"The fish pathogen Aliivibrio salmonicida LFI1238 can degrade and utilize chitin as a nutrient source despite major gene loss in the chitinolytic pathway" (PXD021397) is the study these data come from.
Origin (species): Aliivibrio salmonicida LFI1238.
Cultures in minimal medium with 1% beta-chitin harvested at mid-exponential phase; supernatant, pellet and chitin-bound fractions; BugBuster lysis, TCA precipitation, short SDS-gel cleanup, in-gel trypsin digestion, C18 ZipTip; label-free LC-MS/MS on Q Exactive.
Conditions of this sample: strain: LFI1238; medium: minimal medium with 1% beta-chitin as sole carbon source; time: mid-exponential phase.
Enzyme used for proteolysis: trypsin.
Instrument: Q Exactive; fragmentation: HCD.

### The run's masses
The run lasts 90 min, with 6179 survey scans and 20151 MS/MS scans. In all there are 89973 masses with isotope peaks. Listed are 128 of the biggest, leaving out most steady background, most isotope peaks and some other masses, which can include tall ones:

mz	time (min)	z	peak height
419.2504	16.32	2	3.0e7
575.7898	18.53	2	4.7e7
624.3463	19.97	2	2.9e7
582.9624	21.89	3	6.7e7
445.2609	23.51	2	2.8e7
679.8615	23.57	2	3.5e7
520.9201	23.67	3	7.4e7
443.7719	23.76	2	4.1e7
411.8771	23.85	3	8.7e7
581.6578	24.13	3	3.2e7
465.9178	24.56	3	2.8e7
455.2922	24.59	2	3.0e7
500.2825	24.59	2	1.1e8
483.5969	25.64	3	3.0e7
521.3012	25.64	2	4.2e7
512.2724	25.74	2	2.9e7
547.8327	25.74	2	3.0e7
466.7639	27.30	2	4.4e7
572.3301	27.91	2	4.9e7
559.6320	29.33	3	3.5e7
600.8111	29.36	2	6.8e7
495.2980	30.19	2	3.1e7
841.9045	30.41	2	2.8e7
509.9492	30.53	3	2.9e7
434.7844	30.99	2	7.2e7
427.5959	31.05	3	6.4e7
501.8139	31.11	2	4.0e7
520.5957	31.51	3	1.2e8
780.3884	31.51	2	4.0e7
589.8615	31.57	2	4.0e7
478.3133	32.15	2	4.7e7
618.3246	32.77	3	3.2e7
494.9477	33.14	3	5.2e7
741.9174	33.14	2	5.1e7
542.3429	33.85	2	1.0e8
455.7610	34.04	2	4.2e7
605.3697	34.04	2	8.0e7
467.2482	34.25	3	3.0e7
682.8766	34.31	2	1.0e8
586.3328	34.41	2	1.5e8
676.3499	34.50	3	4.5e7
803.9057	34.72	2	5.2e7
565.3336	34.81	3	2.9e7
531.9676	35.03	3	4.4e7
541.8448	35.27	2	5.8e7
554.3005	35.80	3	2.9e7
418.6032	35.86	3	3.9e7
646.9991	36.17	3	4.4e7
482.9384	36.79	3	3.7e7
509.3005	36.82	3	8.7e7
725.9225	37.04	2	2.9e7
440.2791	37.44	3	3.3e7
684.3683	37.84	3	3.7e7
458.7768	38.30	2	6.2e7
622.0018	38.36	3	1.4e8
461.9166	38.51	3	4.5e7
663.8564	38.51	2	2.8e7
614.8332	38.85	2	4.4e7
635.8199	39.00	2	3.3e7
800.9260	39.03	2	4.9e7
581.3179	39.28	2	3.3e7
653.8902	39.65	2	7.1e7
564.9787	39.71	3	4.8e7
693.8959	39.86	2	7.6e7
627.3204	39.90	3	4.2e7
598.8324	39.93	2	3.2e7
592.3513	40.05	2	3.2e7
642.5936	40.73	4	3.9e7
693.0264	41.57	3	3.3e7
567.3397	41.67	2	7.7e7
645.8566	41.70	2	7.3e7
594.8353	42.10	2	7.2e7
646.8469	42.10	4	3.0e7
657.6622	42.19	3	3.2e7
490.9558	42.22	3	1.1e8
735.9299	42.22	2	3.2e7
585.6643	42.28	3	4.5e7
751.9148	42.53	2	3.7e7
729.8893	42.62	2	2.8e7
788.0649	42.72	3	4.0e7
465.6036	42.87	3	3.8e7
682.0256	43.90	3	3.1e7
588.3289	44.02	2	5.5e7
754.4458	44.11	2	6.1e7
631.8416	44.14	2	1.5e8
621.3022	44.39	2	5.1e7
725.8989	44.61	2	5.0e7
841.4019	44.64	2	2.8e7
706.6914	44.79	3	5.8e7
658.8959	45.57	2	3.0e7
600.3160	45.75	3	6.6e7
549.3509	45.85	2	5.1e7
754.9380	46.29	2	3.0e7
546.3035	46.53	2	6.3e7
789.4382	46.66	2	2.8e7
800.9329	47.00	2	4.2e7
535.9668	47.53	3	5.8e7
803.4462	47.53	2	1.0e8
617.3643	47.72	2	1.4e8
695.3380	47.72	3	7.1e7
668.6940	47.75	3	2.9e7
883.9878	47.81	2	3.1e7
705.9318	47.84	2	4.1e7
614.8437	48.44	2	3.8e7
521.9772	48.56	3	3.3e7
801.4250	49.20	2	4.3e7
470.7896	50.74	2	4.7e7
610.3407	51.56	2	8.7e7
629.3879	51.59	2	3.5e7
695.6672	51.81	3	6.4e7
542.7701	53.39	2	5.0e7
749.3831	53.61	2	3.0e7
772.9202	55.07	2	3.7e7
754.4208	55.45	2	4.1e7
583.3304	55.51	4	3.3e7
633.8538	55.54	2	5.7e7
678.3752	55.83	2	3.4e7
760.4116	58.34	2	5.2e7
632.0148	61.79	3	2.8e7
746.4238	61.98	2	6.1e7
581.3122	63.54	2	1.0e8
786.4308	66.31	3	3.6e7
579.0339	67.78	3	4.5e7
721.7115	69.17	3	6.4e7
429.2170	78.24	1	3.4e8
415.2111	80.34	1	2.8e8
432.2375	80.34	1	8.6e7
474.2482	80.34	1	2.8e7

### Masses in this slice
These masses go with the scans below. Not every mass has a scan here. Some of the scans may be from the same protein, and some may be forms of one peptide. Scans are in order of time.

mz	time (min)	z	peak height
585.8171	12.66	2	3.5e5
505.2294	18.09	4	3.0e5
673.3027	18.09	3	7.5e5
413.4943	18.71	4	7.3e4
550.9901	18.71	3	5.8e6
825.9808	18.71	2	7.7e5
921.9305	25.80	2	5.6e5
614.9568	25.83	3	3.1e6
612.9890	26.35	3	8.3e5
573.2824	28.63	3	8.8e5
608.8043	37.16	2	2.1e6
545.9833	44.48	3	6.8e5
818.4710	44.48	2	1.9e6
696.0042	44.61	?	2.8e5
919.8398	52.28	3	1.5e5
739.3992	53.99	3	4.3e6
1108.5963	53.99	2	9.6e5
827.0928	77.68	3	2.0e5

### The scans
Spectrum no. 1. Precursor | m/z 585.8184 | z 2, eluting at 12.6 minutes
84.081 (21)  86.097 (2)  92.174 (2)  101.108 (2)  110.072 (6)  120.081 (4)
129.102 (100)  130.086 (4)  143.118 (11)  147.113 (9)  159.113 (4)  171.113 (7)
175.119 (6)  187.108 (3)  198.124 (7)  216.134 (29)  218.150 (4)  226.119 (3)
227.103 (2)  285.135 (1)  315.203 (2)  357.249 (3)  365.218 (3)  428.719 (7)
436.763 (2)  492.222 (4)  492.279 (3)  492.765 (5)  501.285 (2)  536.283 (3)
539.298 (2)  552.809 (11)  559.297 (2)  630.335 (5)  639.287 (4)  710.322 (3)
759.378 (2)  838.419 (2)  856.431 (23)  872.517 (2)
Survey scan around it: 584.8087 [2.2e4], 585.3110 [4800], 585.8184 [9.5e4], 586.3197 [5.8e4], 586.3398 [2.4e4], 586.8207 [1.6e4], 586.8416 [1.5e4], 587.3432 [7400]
Assigned peaks:
| m/z | ion |
|---|---|
| 147.113 | y1 +K |
| 218.150 | y2 +A |
| 365.218 | y3 +F |
| 559.297 | y5 +GH |
| 630.335 | y6 +A |
| 759.378 | y7 +E |
| 856.431 | y8 +P |
| 428.719 | y8++ |
| 492.765 | y9++ +K |
| 536.283 | y10++ +S |
| 187.108 | b2 +VS |
| 315.203 | b3 +K |
| 129.102 | y1-H2O |
| 130.086 | y1-NH3 |
| 838.419 | y8-H2O |
| 159.113 | a2 |
| 492.222 | internal PEAGH |
| 639.287 | internal PEAGHF |
| 84.081 | imm(K-NH3) |
| 101.108 | imm(K) |
| 110.072 | imm(H) |
| 120.081 | imm(F) |
Peptide: VSKPEAGHFAK (99%)

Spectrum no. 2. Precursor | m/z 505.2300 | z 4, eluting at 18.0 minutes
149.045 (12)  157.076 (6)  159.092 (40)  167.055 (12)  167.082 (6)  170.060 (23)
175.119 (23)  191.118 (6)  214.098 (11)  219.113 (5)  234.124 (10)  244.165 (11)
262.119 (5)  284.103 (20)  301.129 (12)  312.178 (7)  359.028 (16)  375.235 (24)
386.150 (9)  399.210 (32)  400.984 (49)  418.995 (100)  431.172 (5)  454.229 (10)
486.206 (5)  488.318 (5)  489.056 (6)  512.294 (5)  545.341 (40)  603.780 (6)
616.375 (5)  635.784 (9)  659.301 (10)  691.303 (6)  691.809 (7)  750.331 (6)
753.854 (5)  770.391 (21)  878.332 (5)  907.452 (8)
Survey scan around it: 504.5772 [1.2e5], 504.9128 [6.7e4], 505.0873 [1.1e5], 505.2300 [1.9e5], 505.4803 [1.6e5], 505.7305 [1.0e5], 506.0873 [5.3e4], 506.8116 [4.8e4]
Assigned peaks:
| m/z | ion |
|---|---|
| 175.119 | y1 +R |
| 312.178 | y2 +H |
| 399.210 | y3 +S |
| 512.294 | y4 +L |
| 770.391 | y7 +GNS |
| 907.452 | y8 +H |
| 454.229 | y8++ |
| 635.784 | y11++ +DM(ox)T |
| 750.331 | y13++ +TQ |
| 301.129 | b2 +WN |
| 603.780 | y11-CH4SO++ |
| 691.303 | y12-NH3++ |
| 284.103 | b2-NH3 |
| 431.172 | b3-NH3 |
| 386.150 | internal M(ox)TH |
| 159.092 | imm(W) |
| 691.809 | y12-NH3++ 13C |
Peptide: WNFATQDM(ox)THGNSLSHR (99%)

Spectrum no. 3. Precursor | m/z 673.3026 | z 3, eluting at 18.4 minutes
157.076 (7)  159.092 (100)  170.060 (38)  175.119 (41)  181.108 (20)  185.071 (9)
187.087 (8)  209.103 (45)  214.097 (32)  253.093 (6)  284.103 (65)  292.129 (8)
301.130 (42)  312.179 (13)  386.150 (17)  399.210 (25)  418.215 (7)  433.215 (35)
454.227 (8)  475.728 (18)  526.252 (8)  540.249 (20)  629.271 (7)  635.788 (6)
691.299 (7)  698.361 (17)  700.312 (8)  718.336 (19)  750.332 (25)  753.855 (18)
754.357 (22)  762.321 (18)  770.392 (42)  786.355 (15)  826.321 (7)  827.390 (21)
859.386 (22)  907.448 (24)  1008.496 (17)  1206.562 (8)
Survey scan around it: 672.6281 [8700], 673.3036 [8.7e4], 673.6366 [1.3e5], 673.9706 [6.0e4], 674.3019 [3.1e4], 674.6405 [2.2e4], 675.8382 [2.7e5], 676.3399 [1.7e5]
The same neutral mass as scan 2, at another charge and at about the same time. Shared peaks include that scan's y1, y2, y3, y7, y8, y8++, y11++ and y13++.
Assigned peaks:
| m/z | ion |
|---|---|
| 175.119 | y1 +R |
| 312.179 | y2 +H |
| 399.210 | y3 +S |
| 770.392 | y7 |
| 907.448 | y8 +H |
| 454.227 | y8++ |
| 1008.496 | y9 +T |
| 635.788 | y11++ +DM(ox) |
| 750.332 | y13++ +TQ |
| 859.386 | y15++ +FA |
| 301.130 | b2 +WN |
| 1206.562 | y11-CH4SO |
| 691.299 | y12-NH3++ |
| 718.336 | y13-CH4SO++ |
| 827.390 | y15-CH4SO++ |
| 284.103 | b2-NH3 |
| 386.150 | internal M(ox)TH |
| 159.092 | imm(W) |
Peptide: WNFATQDM(ox)THGNSLSHR (99%)

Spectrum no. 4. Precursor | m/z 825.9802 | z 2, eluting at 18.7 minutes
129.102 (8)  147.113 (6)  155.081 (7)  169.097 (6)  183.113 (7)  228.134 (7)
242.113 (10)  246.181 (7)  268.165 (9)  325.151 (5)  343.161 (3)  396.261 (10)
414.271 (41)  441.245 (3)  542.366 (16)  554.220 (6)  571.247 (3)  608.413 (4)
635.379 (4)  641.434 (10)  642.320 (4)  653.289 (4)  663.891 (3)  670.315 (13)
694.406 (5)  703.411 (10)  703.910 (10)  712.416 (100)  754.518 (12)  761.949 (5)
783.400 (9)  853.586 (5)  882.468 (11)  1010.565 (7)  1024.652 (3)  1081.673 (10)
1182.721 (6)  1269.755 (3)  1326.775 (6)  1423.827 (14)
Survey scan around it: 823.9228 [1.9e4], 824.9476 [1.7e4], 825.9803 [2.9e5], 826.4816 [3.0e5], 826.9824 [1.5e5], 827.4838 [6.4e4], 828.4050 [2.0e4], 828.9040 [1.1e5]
Assigned peaks:
| m/z | ion |
|---|---|
| 147.113 | y1 +K |
| 246.181 | y2 +V |
| 414.271 | y4 +PA |
| 542.366 | y5 +K |
| 641.434 | y6 +V |
| 754.518 | y7 +I |
| 853.586 | y8 +V |
| 1024.652 | y10 +GN |
| 1081.673 | y11 +G |
| 1182.721 | y12 +T |
| 1269.755 | y13 +S |
| 635.379 | y13++ |
| 1326.775 | y14 +G |
| 663.891 | y14++ |
| 1423.827 | y15 +P |
| 712.416 | y15++ |
| 761.949 | y16++ +V |
| 228.134 | b3 +GAV |
| 129.102 | y1-H2O |
| 396.261 | y4-H2O |
| 703.411 | y15-H2O++ |
| 703.910 | y15-NH3++ |
| 155.081 | internal PG |
| 169.097 | internal PA |
| 242.113 | internal PGS |
| 268.165 | internal AVP |
| 343.161 | internal PGST |
Peptide: GAVPGSTGGNVIVKPAVK (99%)

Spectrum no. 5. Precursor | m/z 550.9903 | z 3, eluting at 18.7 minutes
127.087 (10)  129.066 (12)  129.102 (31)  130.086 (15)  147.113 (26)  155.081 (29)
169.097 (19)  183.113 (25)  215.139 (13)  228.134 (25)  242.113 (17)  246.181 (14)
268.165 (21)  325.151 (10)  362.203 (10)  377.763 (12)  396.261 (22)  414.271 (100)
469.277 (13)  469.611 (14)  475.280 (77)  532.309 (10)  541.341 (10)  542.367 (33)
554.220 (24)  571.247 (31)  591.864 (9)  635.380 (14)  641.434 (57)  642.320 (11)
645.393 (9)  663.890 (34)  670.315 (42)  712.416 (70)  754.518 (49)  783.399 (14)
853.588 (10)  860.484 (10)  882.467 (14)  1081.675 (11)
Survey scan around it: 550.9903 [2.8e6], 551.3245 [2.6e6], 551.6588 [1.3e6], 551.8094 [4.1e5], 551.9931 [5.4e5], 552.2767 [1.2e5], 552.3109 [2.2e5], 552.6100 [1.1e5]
Same neutral mass as scan 4, at another charge and at about the same time. Recurring here: scan 4's y5, y6, y7, y8, y11, y13++, y14++ and y15++.
Assigned peaks:
| m/z | ion |
|---|---|
| 147.113 | y1 +K |
| 246.181 | y2 +V |
| 414.271 | y4 +PA |
| 542.367 | y5 +K |
| 641.434 | y6 +V |
| 754.518 | y7 +I |
| 377.763 | y7++ |
| 853.588 | y8 +V |
| 1081.675 | y11 +GGN |
| 541.341 | y11++ |
| 591.864 | y12++ +T |
| 635.380 | y13++ +S |
| 663.890 | y14++ +G |
| 712.416 | y15++ +P |
| 475.280 | y15+++ |
| 129.066 | b2 +GA |
| 228.134 | b3 +V |
| 129.102 | y1-H2O |
| 130.086 | y1-NH3 |
| 396.261 | y4-H2O |
| 127.087 | internal PG-CO |
| 155.081 | internal PG |
| 169.097 | internal PA |
| 242.113 | internal PGS |
| 268.165 | internal AVP |
Peptide: GAVPGSTGGNVIVKPAVK (99%)

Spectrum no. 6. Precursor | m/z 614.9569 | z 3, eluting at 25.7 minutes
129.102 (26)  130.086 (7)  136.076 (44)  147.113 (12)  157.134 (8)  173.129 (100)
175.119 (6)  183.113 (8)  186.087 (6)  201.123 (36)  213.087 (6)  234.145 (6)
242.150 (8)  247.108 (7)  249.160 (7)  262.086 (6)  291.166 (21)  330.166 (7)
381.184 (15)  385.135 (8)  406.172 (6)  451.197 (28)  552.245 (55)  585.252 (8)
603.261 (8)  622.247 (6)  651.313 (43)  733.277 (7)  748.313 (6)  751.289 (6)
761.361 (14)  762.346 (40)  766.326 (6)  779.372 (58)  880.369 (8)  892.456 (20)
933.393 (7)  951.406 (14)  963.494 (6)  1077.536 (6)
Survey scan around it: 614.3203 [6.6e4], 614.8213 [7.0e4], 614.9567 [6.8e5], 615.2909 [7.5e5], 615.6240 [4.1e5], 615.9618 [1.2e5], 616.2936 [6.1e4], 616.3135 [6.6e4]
Assigned peaks:
| m/z | ion |
|---|---|
| 147.113 | y1 +K |
| 234.145 | y2 +S |
| 291.166 | y3 +G |
| 451.197 | y4 +C(cam) |
| 552.245 | y5 +T |
| 651.313 | y6 +V |
| 779.372 | y7 +Q |
| 892.456 | y8 +I |
| 963.494 | y9 +A |
| 1077.536 | y10 +N |
| 201.123 | b2 +TV |
| 330.166 | b3 +E |
| 603.261 | b6 +TDG |
| 766.326 | b7 +Y |
| 880.369 | b8 +N |
| 951.406 | b9 +A |
| 129.102 | y1-H2O |
| 130.086 | y1-NH3 |
| 761.361 | y7-H2O |
| 762.346 | y7-NH3 |
| 381.184 | y7-H2O++ |
| 183.113 | b2-H2O |
| 585.252 | b6-H2O |
| 748.313 | b7-H2O |
| 933.393 | b9-H2O |
| 173.129 | a2 |
| 186.087 | internal NA |
| 242.150 | internal IQ |
| 262.086 | internal TC(cam) |
| 406.172 | internal GYNA |
| 136.076 | imm(Y) |
Peptide: TVETDGYNAIQVTC(cam)GSK (99%)

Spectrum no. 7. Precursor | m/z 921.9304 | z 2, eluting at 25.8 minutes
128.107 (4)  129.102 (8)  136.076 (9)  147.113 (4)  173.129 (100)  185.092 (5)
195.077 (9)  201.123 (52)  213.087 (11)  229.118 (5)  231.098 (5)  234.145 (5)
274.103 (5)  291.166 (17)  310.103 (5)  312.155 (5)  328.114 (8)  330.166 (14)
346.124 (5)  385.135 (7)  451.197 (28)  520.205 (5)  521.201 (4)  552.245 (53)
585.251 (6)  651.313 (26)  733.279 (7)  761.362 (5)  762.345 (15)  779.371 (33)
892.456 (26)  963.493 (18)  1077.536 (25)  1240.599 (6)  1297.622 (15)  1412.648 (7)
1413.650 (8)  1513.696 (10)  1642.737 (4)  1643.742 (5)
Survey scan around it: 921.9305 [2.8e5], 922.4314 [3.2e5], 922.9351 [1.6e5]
Same neutral mass as scan 6, in a different charge state and at about the same time. Shared peaks include scan 6's y3, y4, y5, y6, y7, y8, y9 and y10.
Assigned peaks:
| m/z | ion |
|---|---|
| 147.113 | y1 +K |
| 234.145 | y2 +S |
| 291.166 | y3 +G |
| 451.197 | y4 +C(cam) |
| 552.245 | y5 +T |
| 651.313 | y6 +V |
| 779.371 | y7 +Q |
| 892.456 | y8 +I |
| 963.493 | y9 +A |
| 1077.536 | y10 +N |
| 1240.599 | y11 +Y |
| 1297.622 | y12 +G |
| 1412.648 | y13 +D |
| 1513.696 | y14 +T |
| 1642.737 | y15 +E |
| 201.123 | b2 +TV |
| 330.166 | b3 +E |
| 129.102 | y1-H2O |
| 761.362 | y7-H2O |
| 762.345 | y7-NH3 |
| 312.155 | b3-H2O |
| 585.251 | b6-H2O |
| 173.129 | a2 |
| 213.087 | internal ET-H2O |
| 229.118 | internal VE |
| 231.098 | internal ET |
| 274.103 | internal TDG |
| 328.114 | internal ETD-H2O |
| 346.124 | internal ETD |
| 136.076 | imm(Y) |
| 1413.650 | y13 13C |
| 1643.742 | y15 13C |
Peptide: TVETDGYNAIQVTC(cam)GSK (99%)

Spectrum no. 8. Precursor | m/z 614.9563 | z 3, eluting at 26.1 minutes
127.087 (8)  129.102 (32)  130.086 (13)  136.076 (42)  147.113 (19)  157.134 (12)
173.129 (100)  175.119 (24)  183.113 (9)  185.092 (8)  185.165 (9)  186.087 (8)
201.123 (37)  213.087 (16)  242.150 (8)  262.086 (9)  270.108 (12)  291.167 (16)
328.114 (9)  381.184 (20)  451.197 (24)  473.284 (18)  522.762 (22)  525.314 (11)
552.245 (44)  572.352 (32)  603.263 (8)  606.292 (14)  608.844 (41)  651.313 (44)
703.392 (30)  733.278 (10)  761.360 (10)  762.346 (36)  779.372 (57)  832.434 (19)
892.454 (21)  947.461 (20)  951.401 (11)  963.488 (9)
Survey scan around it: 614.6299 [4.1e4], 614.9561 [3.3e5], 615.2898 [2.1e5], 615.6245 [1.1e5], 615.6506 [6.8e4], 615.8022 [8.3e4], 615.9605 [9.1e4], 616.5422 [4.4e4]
The same neutral mass as scan 7, in a different charge state and at about the same time. Recurring here: that scan's y1, y3, y4, y5, y6, y7, y8 and y9.
Assigned peaks:
| m/z | ion |
|---|---|
| 147.113 | y1 +K |
| 291.167 | y3 +GS |
| 451.197 | y4 +C(cam) |
| 552.245 | y5 +T |
| 651.313 | y6 +V |
| 779.372 | y7 +Q |
| 892.454 | y8 +I |
| 963.488 | y9 +A |
| 201.123 | b2 +TV |
| 603.263 | b6 |
| 951.401 | b9 +YNA |
| 129.102 | y1-H2O |
| 130.086 | y1-NH3 |
| 761.360 | y7-H2O |
| 762.346 | y7-NH3 |
| 381.184 | y7-H2O++ |
| 183.113 | b2-H2O |
| 173.129 | a2 |
| 186.087 | internal NA |
| 242.150 | internal IQ |
| 262.086 | internal TC(cam) |
| 136.076 | imm(Y) |
Peptide: TVETDGYNAIQVTC(cam)GSK (99%)

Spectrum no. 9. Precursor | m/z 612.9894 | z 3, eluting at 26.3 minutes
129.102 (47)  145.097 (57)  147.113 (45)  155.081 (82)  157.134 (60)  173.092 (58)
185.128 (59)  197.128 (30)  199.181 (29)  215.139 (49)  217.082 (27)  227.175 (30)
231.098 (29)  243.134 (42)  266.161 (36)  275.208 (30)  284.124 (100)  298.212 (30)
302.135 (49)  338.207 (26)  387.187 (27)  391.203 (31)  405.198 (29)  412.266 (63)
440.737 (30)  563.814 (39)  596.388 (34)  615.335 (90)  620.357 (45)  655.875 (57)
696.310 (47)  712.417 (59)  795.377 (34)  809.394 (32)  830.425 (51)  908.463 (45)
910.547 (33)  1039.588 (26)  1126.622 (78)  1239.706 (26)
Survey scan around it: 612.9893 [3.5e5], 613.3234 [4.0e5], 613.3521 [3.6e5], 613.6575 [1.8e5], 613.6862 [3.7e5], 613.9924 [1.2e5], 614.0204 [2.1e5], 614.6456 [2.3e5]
Assigned peaks:
| m/z | ion |
|---|---|
| 147.113 | y1 +K |
| 405.198 | y3 +EE |
| 615.335 | y5 +PI |
| 830.425 | y7 +NT |
| 197.128 | b2 +VP |
| 795.377 | b7 |
| 908.463 | b8 +I |
| 129.102 | y1-H2O |
| 387.187 | y3-H2O |
Peptide: VPGQHEFIVNTPIEEK (90%)
Likely also present: ATEILALSESNLAIHKK/3 at m/z 613.35, with b2 173.092, y2 275.208, b3 302.135, y3 412.266, y5 596.388, y8 910.547, y9 1039.588, y10 1126.622, y11 1239.706

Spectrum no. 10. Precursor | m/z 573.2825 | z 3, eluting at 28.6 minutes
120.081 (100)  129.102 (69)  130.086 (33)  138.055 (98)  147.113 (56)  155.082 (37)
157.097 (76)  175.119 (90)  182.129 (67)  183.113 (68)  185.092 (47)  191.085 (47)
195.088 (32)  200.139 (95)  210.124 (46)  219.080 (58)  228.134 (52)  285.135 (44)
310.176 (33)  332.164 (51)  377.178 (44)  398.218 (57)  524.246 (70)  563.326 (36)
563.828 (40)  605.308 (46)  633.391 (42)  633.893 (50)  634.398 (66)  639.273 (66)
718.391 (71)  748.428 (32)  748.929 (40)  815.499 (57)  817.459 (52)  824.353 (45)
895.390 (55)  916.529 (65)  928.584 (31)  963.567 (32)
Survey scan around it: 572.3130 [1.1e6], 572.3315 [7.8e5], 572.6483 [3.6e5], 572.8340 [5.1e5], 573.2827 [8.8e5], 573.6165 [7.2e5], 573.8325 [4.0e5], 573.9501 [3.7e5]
Assigned peaks:
| m/z | ion |
|---|---|
| 175.119 | y1 +R |
| 377.178 | y3 +SD |
| 524.246 | y4 +F |
| 639.273 | y5 +D |
| 824.353 | y7 +GQ |
| 895.390 | y8 +A |
| 185.092 | b2 +SP |
| 157.097 | a2 |
| 398.218 | internal IFH |
| 120.081 | imm(F) |
Peptide: SPIFHIQAGQDFSDR (99%)
Likely also present: QVVVLC(cam)NLAK/2 at m/z 572.33, with y1 147.113, b2 228.134, y5 605.308, y6 718.391, y7 817.459, y8 916.529

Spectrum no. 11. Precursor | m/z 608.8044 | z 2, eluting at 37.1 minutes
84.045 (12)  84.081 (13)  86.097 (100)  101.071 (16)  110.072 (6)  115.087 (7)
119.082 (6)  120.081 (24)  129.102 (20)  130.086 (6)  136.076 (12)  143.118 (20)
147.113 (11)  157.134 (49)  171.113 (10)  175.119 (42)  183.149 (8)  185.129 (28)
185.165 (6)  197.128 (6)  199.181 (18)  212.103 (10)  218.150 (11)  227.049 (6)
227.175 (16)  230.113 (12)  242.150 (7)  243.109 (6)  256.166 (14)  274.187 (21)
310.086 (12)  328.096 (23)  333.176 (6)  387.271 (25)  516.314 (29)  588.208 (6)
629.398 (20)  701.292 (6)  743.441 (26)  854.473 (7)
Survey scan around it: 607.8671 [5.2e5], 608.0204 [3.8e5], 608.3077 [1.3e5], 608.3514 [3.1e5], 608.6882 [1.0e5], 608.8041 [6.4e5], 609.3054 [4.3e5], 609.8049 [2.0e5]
Assigned peaks:
| m/z | ion |
|---|---|
| 175.119 | y1 +R |
| 274.187 | y2 +V |
| 387.271 | y3 +I |
| 516.314 | y4 +E |
| 629.398 | y5 +L |
| 743.441 | y6 +N |
| 588.208 | b5 |
| 701.292 | b6 +L |
| 854.473 | y7-NH3 |
| 227.049 | b2-H2O |
| 328.096 | b3-H2O |
| 212.103 | internal TQ-H2O |
| 230.113 | internal TQ |
| 243.109 | internal QN |
| 84.045 | imm(E-H2O) |
| 86.097 | imm(L/I) |
| 101.071 | imm(Q) |
Peptide: C(pyrocam)TTQNLEIVR (75%)

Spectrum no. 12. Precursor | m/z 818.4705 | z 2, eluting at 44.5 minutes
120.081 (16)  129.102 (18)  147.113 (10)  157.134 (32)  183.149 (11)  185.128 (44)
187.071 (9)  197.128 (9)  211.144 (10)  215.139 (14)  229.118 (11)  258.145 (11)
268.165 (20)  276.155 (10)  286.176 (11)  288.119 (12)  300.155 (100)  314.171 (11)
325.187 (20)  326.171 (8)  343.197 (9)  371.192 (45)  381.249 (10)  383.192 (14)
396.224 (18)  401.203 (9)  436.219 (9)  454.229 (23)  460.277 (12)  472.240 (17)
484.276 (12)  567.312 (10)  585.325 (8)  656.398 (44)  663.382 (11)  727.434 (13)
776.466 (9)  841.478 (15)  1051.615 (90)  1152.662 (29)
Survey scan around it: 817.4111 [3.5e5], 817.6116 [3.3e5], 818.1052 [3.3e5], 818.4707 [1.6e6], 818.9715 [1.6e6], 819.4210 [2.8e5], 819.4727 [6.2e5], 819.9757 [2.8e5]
Assigned peaks:
| m/z | ion |
|---|---|
| 147.113 | y1 +K |
| 276.155 | y2 +E |
| 460.277 | y4 +AI |
| 656.398 | y6 +PV |
| 727.434 | y7 +A |
| 841.478 | y8 +N |
| 1051.615 | y10 +PL |
| 1152.662 | y11 +T |
| 187.071 | b2 +AD |
| 300.155 | b3 +L |
| 371.192 | b4 +A |
| 484.276 | b5 +L |
| 585.325 | b6 +T |
| 129.102 | y1-H2O |
| 258.145 | y2-H2O |
| 567.312 | b6-H2O |
| 343.197 | a4 |
| 157.134 | internal LA-CO |
| 183.149 | internal PL-CO |
| 185.128 | internal LA |
| 197.128 | internal PV |
| 211.144 | internal PL |
| 215.139 | internal LT |
| 229.118 | internal DL |
| 268.165 | internal APV |
| 286.176 | internal ALT |
| 314.171 | internal AIE |
| 325.187 | internal PLN |
| 381.249 | internal PVAI |
| 396.224 | internal PLNA |
Peptide: ADLALTPLNAPVAIEK (99%)

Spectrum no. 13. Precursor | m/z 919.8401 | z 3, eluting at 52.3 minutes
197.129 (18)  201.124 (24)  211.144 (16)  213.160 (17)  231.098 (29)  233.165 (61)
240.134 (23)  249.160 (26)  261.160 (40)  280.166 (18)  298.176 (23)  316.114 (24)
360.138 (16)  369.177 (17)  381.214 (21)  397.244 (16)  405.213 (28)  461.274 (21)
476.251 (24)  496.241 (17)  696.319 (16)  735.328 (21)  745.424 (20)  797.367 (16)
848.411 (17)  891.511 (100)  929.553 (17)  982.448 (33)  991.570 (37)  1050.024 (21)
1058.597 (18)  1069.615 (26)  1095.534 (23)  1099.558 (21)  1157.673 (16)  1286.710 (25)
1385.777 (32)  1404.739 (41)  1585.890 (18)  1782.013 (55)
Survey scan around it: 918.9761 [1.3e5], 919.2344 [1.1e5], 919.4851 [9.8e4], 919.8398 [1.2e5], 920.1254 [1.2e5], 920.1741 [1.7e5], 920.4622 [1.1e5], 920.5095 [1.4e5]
Assigned peaks:
| m/z | ion |
|---|---|
| 461.274 | y4 |
| 929.553 | y8 |
| 1058.597 | y9 +E |
| 1157.673 | y10 +V |
| 1286.710 | y11 +E |
| 1385.777 | y12 +V |
| 1585.890 | y14 +TV |
| 1782.013 | y16 +PV |
| 891.511 | y16++ |
| 991.570 | y18++ +SI |
| 1069.615 | y20++ +GV |
| 261.160 | b2 +IF |
| 233.165 | a2 |
| 197.129 | internal PV |
| 201.124 | internal SI |
| 211.144 | internal IP |
| 231.098 | internal TE |
| 280.166 | internal SIP-H2O |
| 298.176 | internal SIP |
| 316.114 | internal EEG |
| 360.138 | internal TEE |
| 397.244 | internal VSIP |
Peptide: IFTEEGVSIPVTVVEVEVNRVSQVK (90%)

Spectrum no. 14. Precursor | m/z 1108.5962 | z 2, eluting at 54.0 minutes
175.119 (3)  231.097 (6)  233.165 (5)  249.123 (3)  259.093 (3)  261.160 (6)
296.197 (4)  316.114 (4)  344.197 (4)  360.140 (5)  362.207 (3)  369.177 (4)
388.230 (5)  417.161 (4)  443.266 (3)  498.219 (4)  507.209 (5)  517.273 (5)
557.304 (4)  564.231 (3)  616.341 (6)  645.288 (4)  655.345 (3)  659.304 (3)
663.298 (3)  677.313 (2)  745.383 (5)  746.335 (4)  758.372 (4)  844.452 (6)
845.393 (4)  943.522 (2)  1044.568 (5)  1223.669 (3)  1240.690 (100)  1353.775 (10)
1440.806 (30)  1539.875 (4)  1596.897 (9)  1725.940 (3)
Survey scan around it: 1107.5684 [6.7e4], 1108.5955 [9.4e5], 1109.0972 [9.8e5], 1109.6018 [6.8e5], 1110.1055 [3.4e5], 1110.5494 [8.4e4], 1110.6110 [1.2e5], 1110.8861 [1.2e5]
Against scan 13, the neutral mass is about 541.32 Da lighter. Recurring here: that scan's b2. Shifted by that mass: scan 13's y8 to 388.230 (y3 here), y9 to 517.273 (y4 here), y10 to 616.341 (y5 here), y11 to 745.383 (y6 here), y12 to 844.452 (y7 here).
Assigned peaks:
| m/z | ion |
|---|---|
| 175.119 | y1 +R |
| 388.230 | y3 +VN |
| 517.273 | y4 +E |
| 616.341 | y5 +V |
| 745.383 | y6 +E |
| 844.452 | y7 +V |
| 943.522 | y8 +V |
| 1044.568 | y9 +T |
| 1240.690 | y11 +PV |
| 1353.775 | y12 +I |
| 1440.806 | y13 +S |
| 1539.875 | y14 +V |
| 1596.897 | y15 +G |
| 1725.940 | y16 +E |
| 261.160 | b2 +IF |
| 362.207 | b3 +T |
| 677.313 | b6 +EEG |
| 1223.669 | y11-NH3 |
| 344.197 | b3-H2O |
| 659.304 | b6-H2O |
| 758.372 | b7-H2O |
| 233.165 | a2 |
| 231.097 | internal TE |
| 249.123 | internal FT |
| 259.093 | internal EE |
| 316.114 | internal EEG |
| 360.140 | internal TEE |
| 417.161 | internal TEEG |
| 507.209 | internal FTEE |
Peptide: IFTEEGVSIPVTVVEVEVNR (99%)

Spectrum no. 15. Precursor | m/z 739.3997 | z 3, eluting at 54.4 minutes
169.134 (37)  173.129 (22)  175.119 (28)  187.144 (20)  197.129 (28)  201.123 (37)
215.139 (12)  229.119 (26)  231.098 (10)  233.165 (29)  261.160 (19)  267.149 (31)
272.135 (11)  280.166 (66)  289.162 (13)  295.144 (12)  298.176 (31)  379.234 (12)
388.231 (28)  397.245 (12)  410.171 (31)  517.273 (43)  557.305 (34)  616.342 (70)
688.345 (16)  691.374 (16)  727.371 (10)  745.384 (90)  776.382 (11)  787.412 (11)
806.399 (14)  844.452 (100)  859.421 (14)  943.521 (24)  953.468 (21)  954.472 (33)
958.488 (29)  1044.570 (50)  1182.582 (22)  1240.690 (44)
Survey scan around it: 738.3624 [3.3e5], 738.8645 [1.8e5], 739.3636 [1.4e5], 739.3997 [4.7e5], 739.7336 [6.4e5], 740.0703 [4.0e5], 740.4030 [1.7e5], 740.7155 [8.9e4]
Same neutral mass as scan 14, in a different charge state and at about the same time. Recurring here: scan 14's y3, y4, y5, y6, y7, y8, y9 and y11.
Assigned peaks:
| m/z | ion |
|---|---|
| 175.119 | y1 +R |
| 289.162 | y2 +N |
| 388.231 | y3 +V |
| 517.273 | y4 +E |
| 616.342 | y5 +V |
| 745.384 | y6 +E |
| 844.452 | y7 +V |
| 943.521 | y8 +V |
| 1044.570 | y9 +T |
| 1240.690 | y11 +PV |
| 261.160 | b2 +IF |
| 776.382 | b7 |
| 272.135 | y2-NH3 |
| 727.371 | y6-H2O |
| 958.488 | b9-H2O |
| 233.165 | a2 |
| 169.134 | internal PV-CO |
| 173.129 | internal SI-CO |
| 197.129 | internal PV |
| 201.123 | internal SI |
| 229.119 | internal VE |
| 231.098 | internal TE |
| 280.166 | internal SIP-H2O |
| 298.176 | internal SIP |
| 397.245 | internal VSIP |
Peptide: IFTEEGVSIPVTVVEVEVNR (99%)

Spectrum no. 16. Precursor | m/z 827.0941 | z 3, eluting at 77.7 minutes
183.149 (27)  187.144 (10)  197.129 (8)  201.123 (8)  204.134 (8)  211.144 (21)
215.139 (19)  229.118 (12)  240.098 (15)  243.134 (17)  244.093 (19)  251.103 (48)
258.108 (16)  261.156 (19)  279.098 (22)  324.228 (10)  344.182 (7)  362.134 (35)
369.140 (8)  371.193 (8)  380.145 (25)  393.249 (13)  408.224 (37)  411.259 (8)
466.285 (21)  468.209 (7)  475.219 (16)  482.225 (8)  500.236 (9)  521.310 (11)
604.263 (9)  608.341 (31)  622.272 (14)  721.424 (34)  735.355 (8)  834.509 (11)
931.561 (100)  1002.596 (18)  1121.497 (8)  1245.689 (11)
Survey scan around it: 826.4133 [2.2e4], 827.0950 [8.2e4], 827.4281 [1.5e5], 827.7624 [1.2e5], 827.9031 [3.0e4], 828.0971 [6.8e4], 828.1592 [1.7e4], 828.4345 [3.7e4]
Assigned peaks:
| m/z | ion |
|---|---|
| 204.134 | y2 +GK |
| 261.156 | y3 +G |
| 408.224 | y4 +F |
| 521.310 | y5 +I |
| 608.341 | y6 +S |
| 721.424 | y7 +L |
| 834.509 | y8 +L |
| 931.561 | y9 +P |
| 466.285 | y9++ |
| 1002.596 | y10 +A |
| 1245.689 | y12 +DQ |
| 279.098 | b2 +DY |
| 380.145 | b3 +T |
| 622.272 | b5 +LE |
| 735.355 | b6 +L |
| 1121.497 | b9 +EQE |
| 362.134 | b3-H2O |
| 475.219 | b4-H2O |
| 604.263 | b5-H2O |
| 251.103 | a2 |
| 183.149 | internal PL-CO |
| 187.144 | internal TL-CO |
| 197.129 | internal TL-H2O |
| 201.123 | internal LS |
| 211.144 | internal PL |
| 215.139 | internal TL |
| 229.118 | internal LD |
| 240.098 | internal EQ-H2O |
| 243.134 | internal LE |
| 244.093 | internal DQ |
| 258.108 | internal EQ |
| 324.228 | internal PLL |
| 344.182 | internal TLE |
| 371.193 | internal LEQ |
| 411.259 | internal PLLS |
| 500.236 | internal ELEQ |
Peptide: DYTLELEQELDQAPLLSIFGGK (99%)

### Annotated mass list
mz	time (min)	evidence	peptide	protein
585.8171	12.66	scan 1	VSKPEAGHFAK	rplC
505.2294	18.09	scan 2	WNFATQDM(ox)THGNSLSHR	rplC
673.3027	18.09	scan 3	WNFATQDM(ox)THGNSLSHR	rplC
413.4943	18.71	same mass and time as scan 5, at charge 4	GAVPGSTGGNVIVKPAVK	rplC
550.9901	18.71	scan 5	GAVPGSTGGNVIVKPAVK	rplC
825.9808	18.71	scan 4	GAVPGSTGGNVIVKPAVK	rplC
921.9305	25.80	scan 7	TVETDGYNAIQVTC(cam)GSK	rplC
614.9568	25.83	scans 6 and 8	TVETDGYNAIQVTC(cam)GSK	rplC
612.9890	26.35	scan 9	VPGQHEFIVNTPIEEK	Peptidoglycan-binding protein CsiV (B6ERW7)
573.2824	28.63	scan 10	SPIFHIQAGQDFSDR	Peptidoglycan-binding protein CsiV (B6ERW7)
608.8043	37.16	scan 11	C(pyrocam)TTQNLEIVR (uncertain)	rplC, if the peptide is right
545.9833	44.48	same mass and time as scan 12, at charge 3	ADLALTPLNAPVAIEK	Peptidoglycan-binding protein CsiV (B6ERW7)
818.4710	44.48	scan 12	ADLALTPLNAPVAIEK	Peptidoglycan-binding protein CsiV (B6ERW7)
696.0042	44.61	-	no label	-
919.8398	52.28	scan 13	IFTEEGVSIPVTVVEVEVNRVSQVK	rplC
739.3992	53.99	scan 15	IFTEEGVSIPVTVVEVEVNR	rplC
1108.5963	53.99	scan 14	IFTEEGVSIPVTVVEVEVNR	rplC
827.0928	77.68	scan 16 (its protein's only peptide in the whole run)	DYTLELEQELDQAPLLSIFGGK	glpD (rests on one peptide)

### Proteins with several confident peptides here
- Scans 1, 2, 3, 4, 5, 6, 7, 8, 13, 14 and 15: 6 peptides of Large ribosomal subunit protein uL3 (rplC, B6EPS5). These scans cover residues 14-55, 60-70, 125-141 and 191-208 of its 209 residues. Scan 11 may belong here too.
- Scans 9, 10 and 12: 3 peptides of Peptidoglycan-binding protein CsiV (VSAL_II0697, B6ERW7). These scans cover residues 108-122, 135-150 and 200-215 of its 296 residues.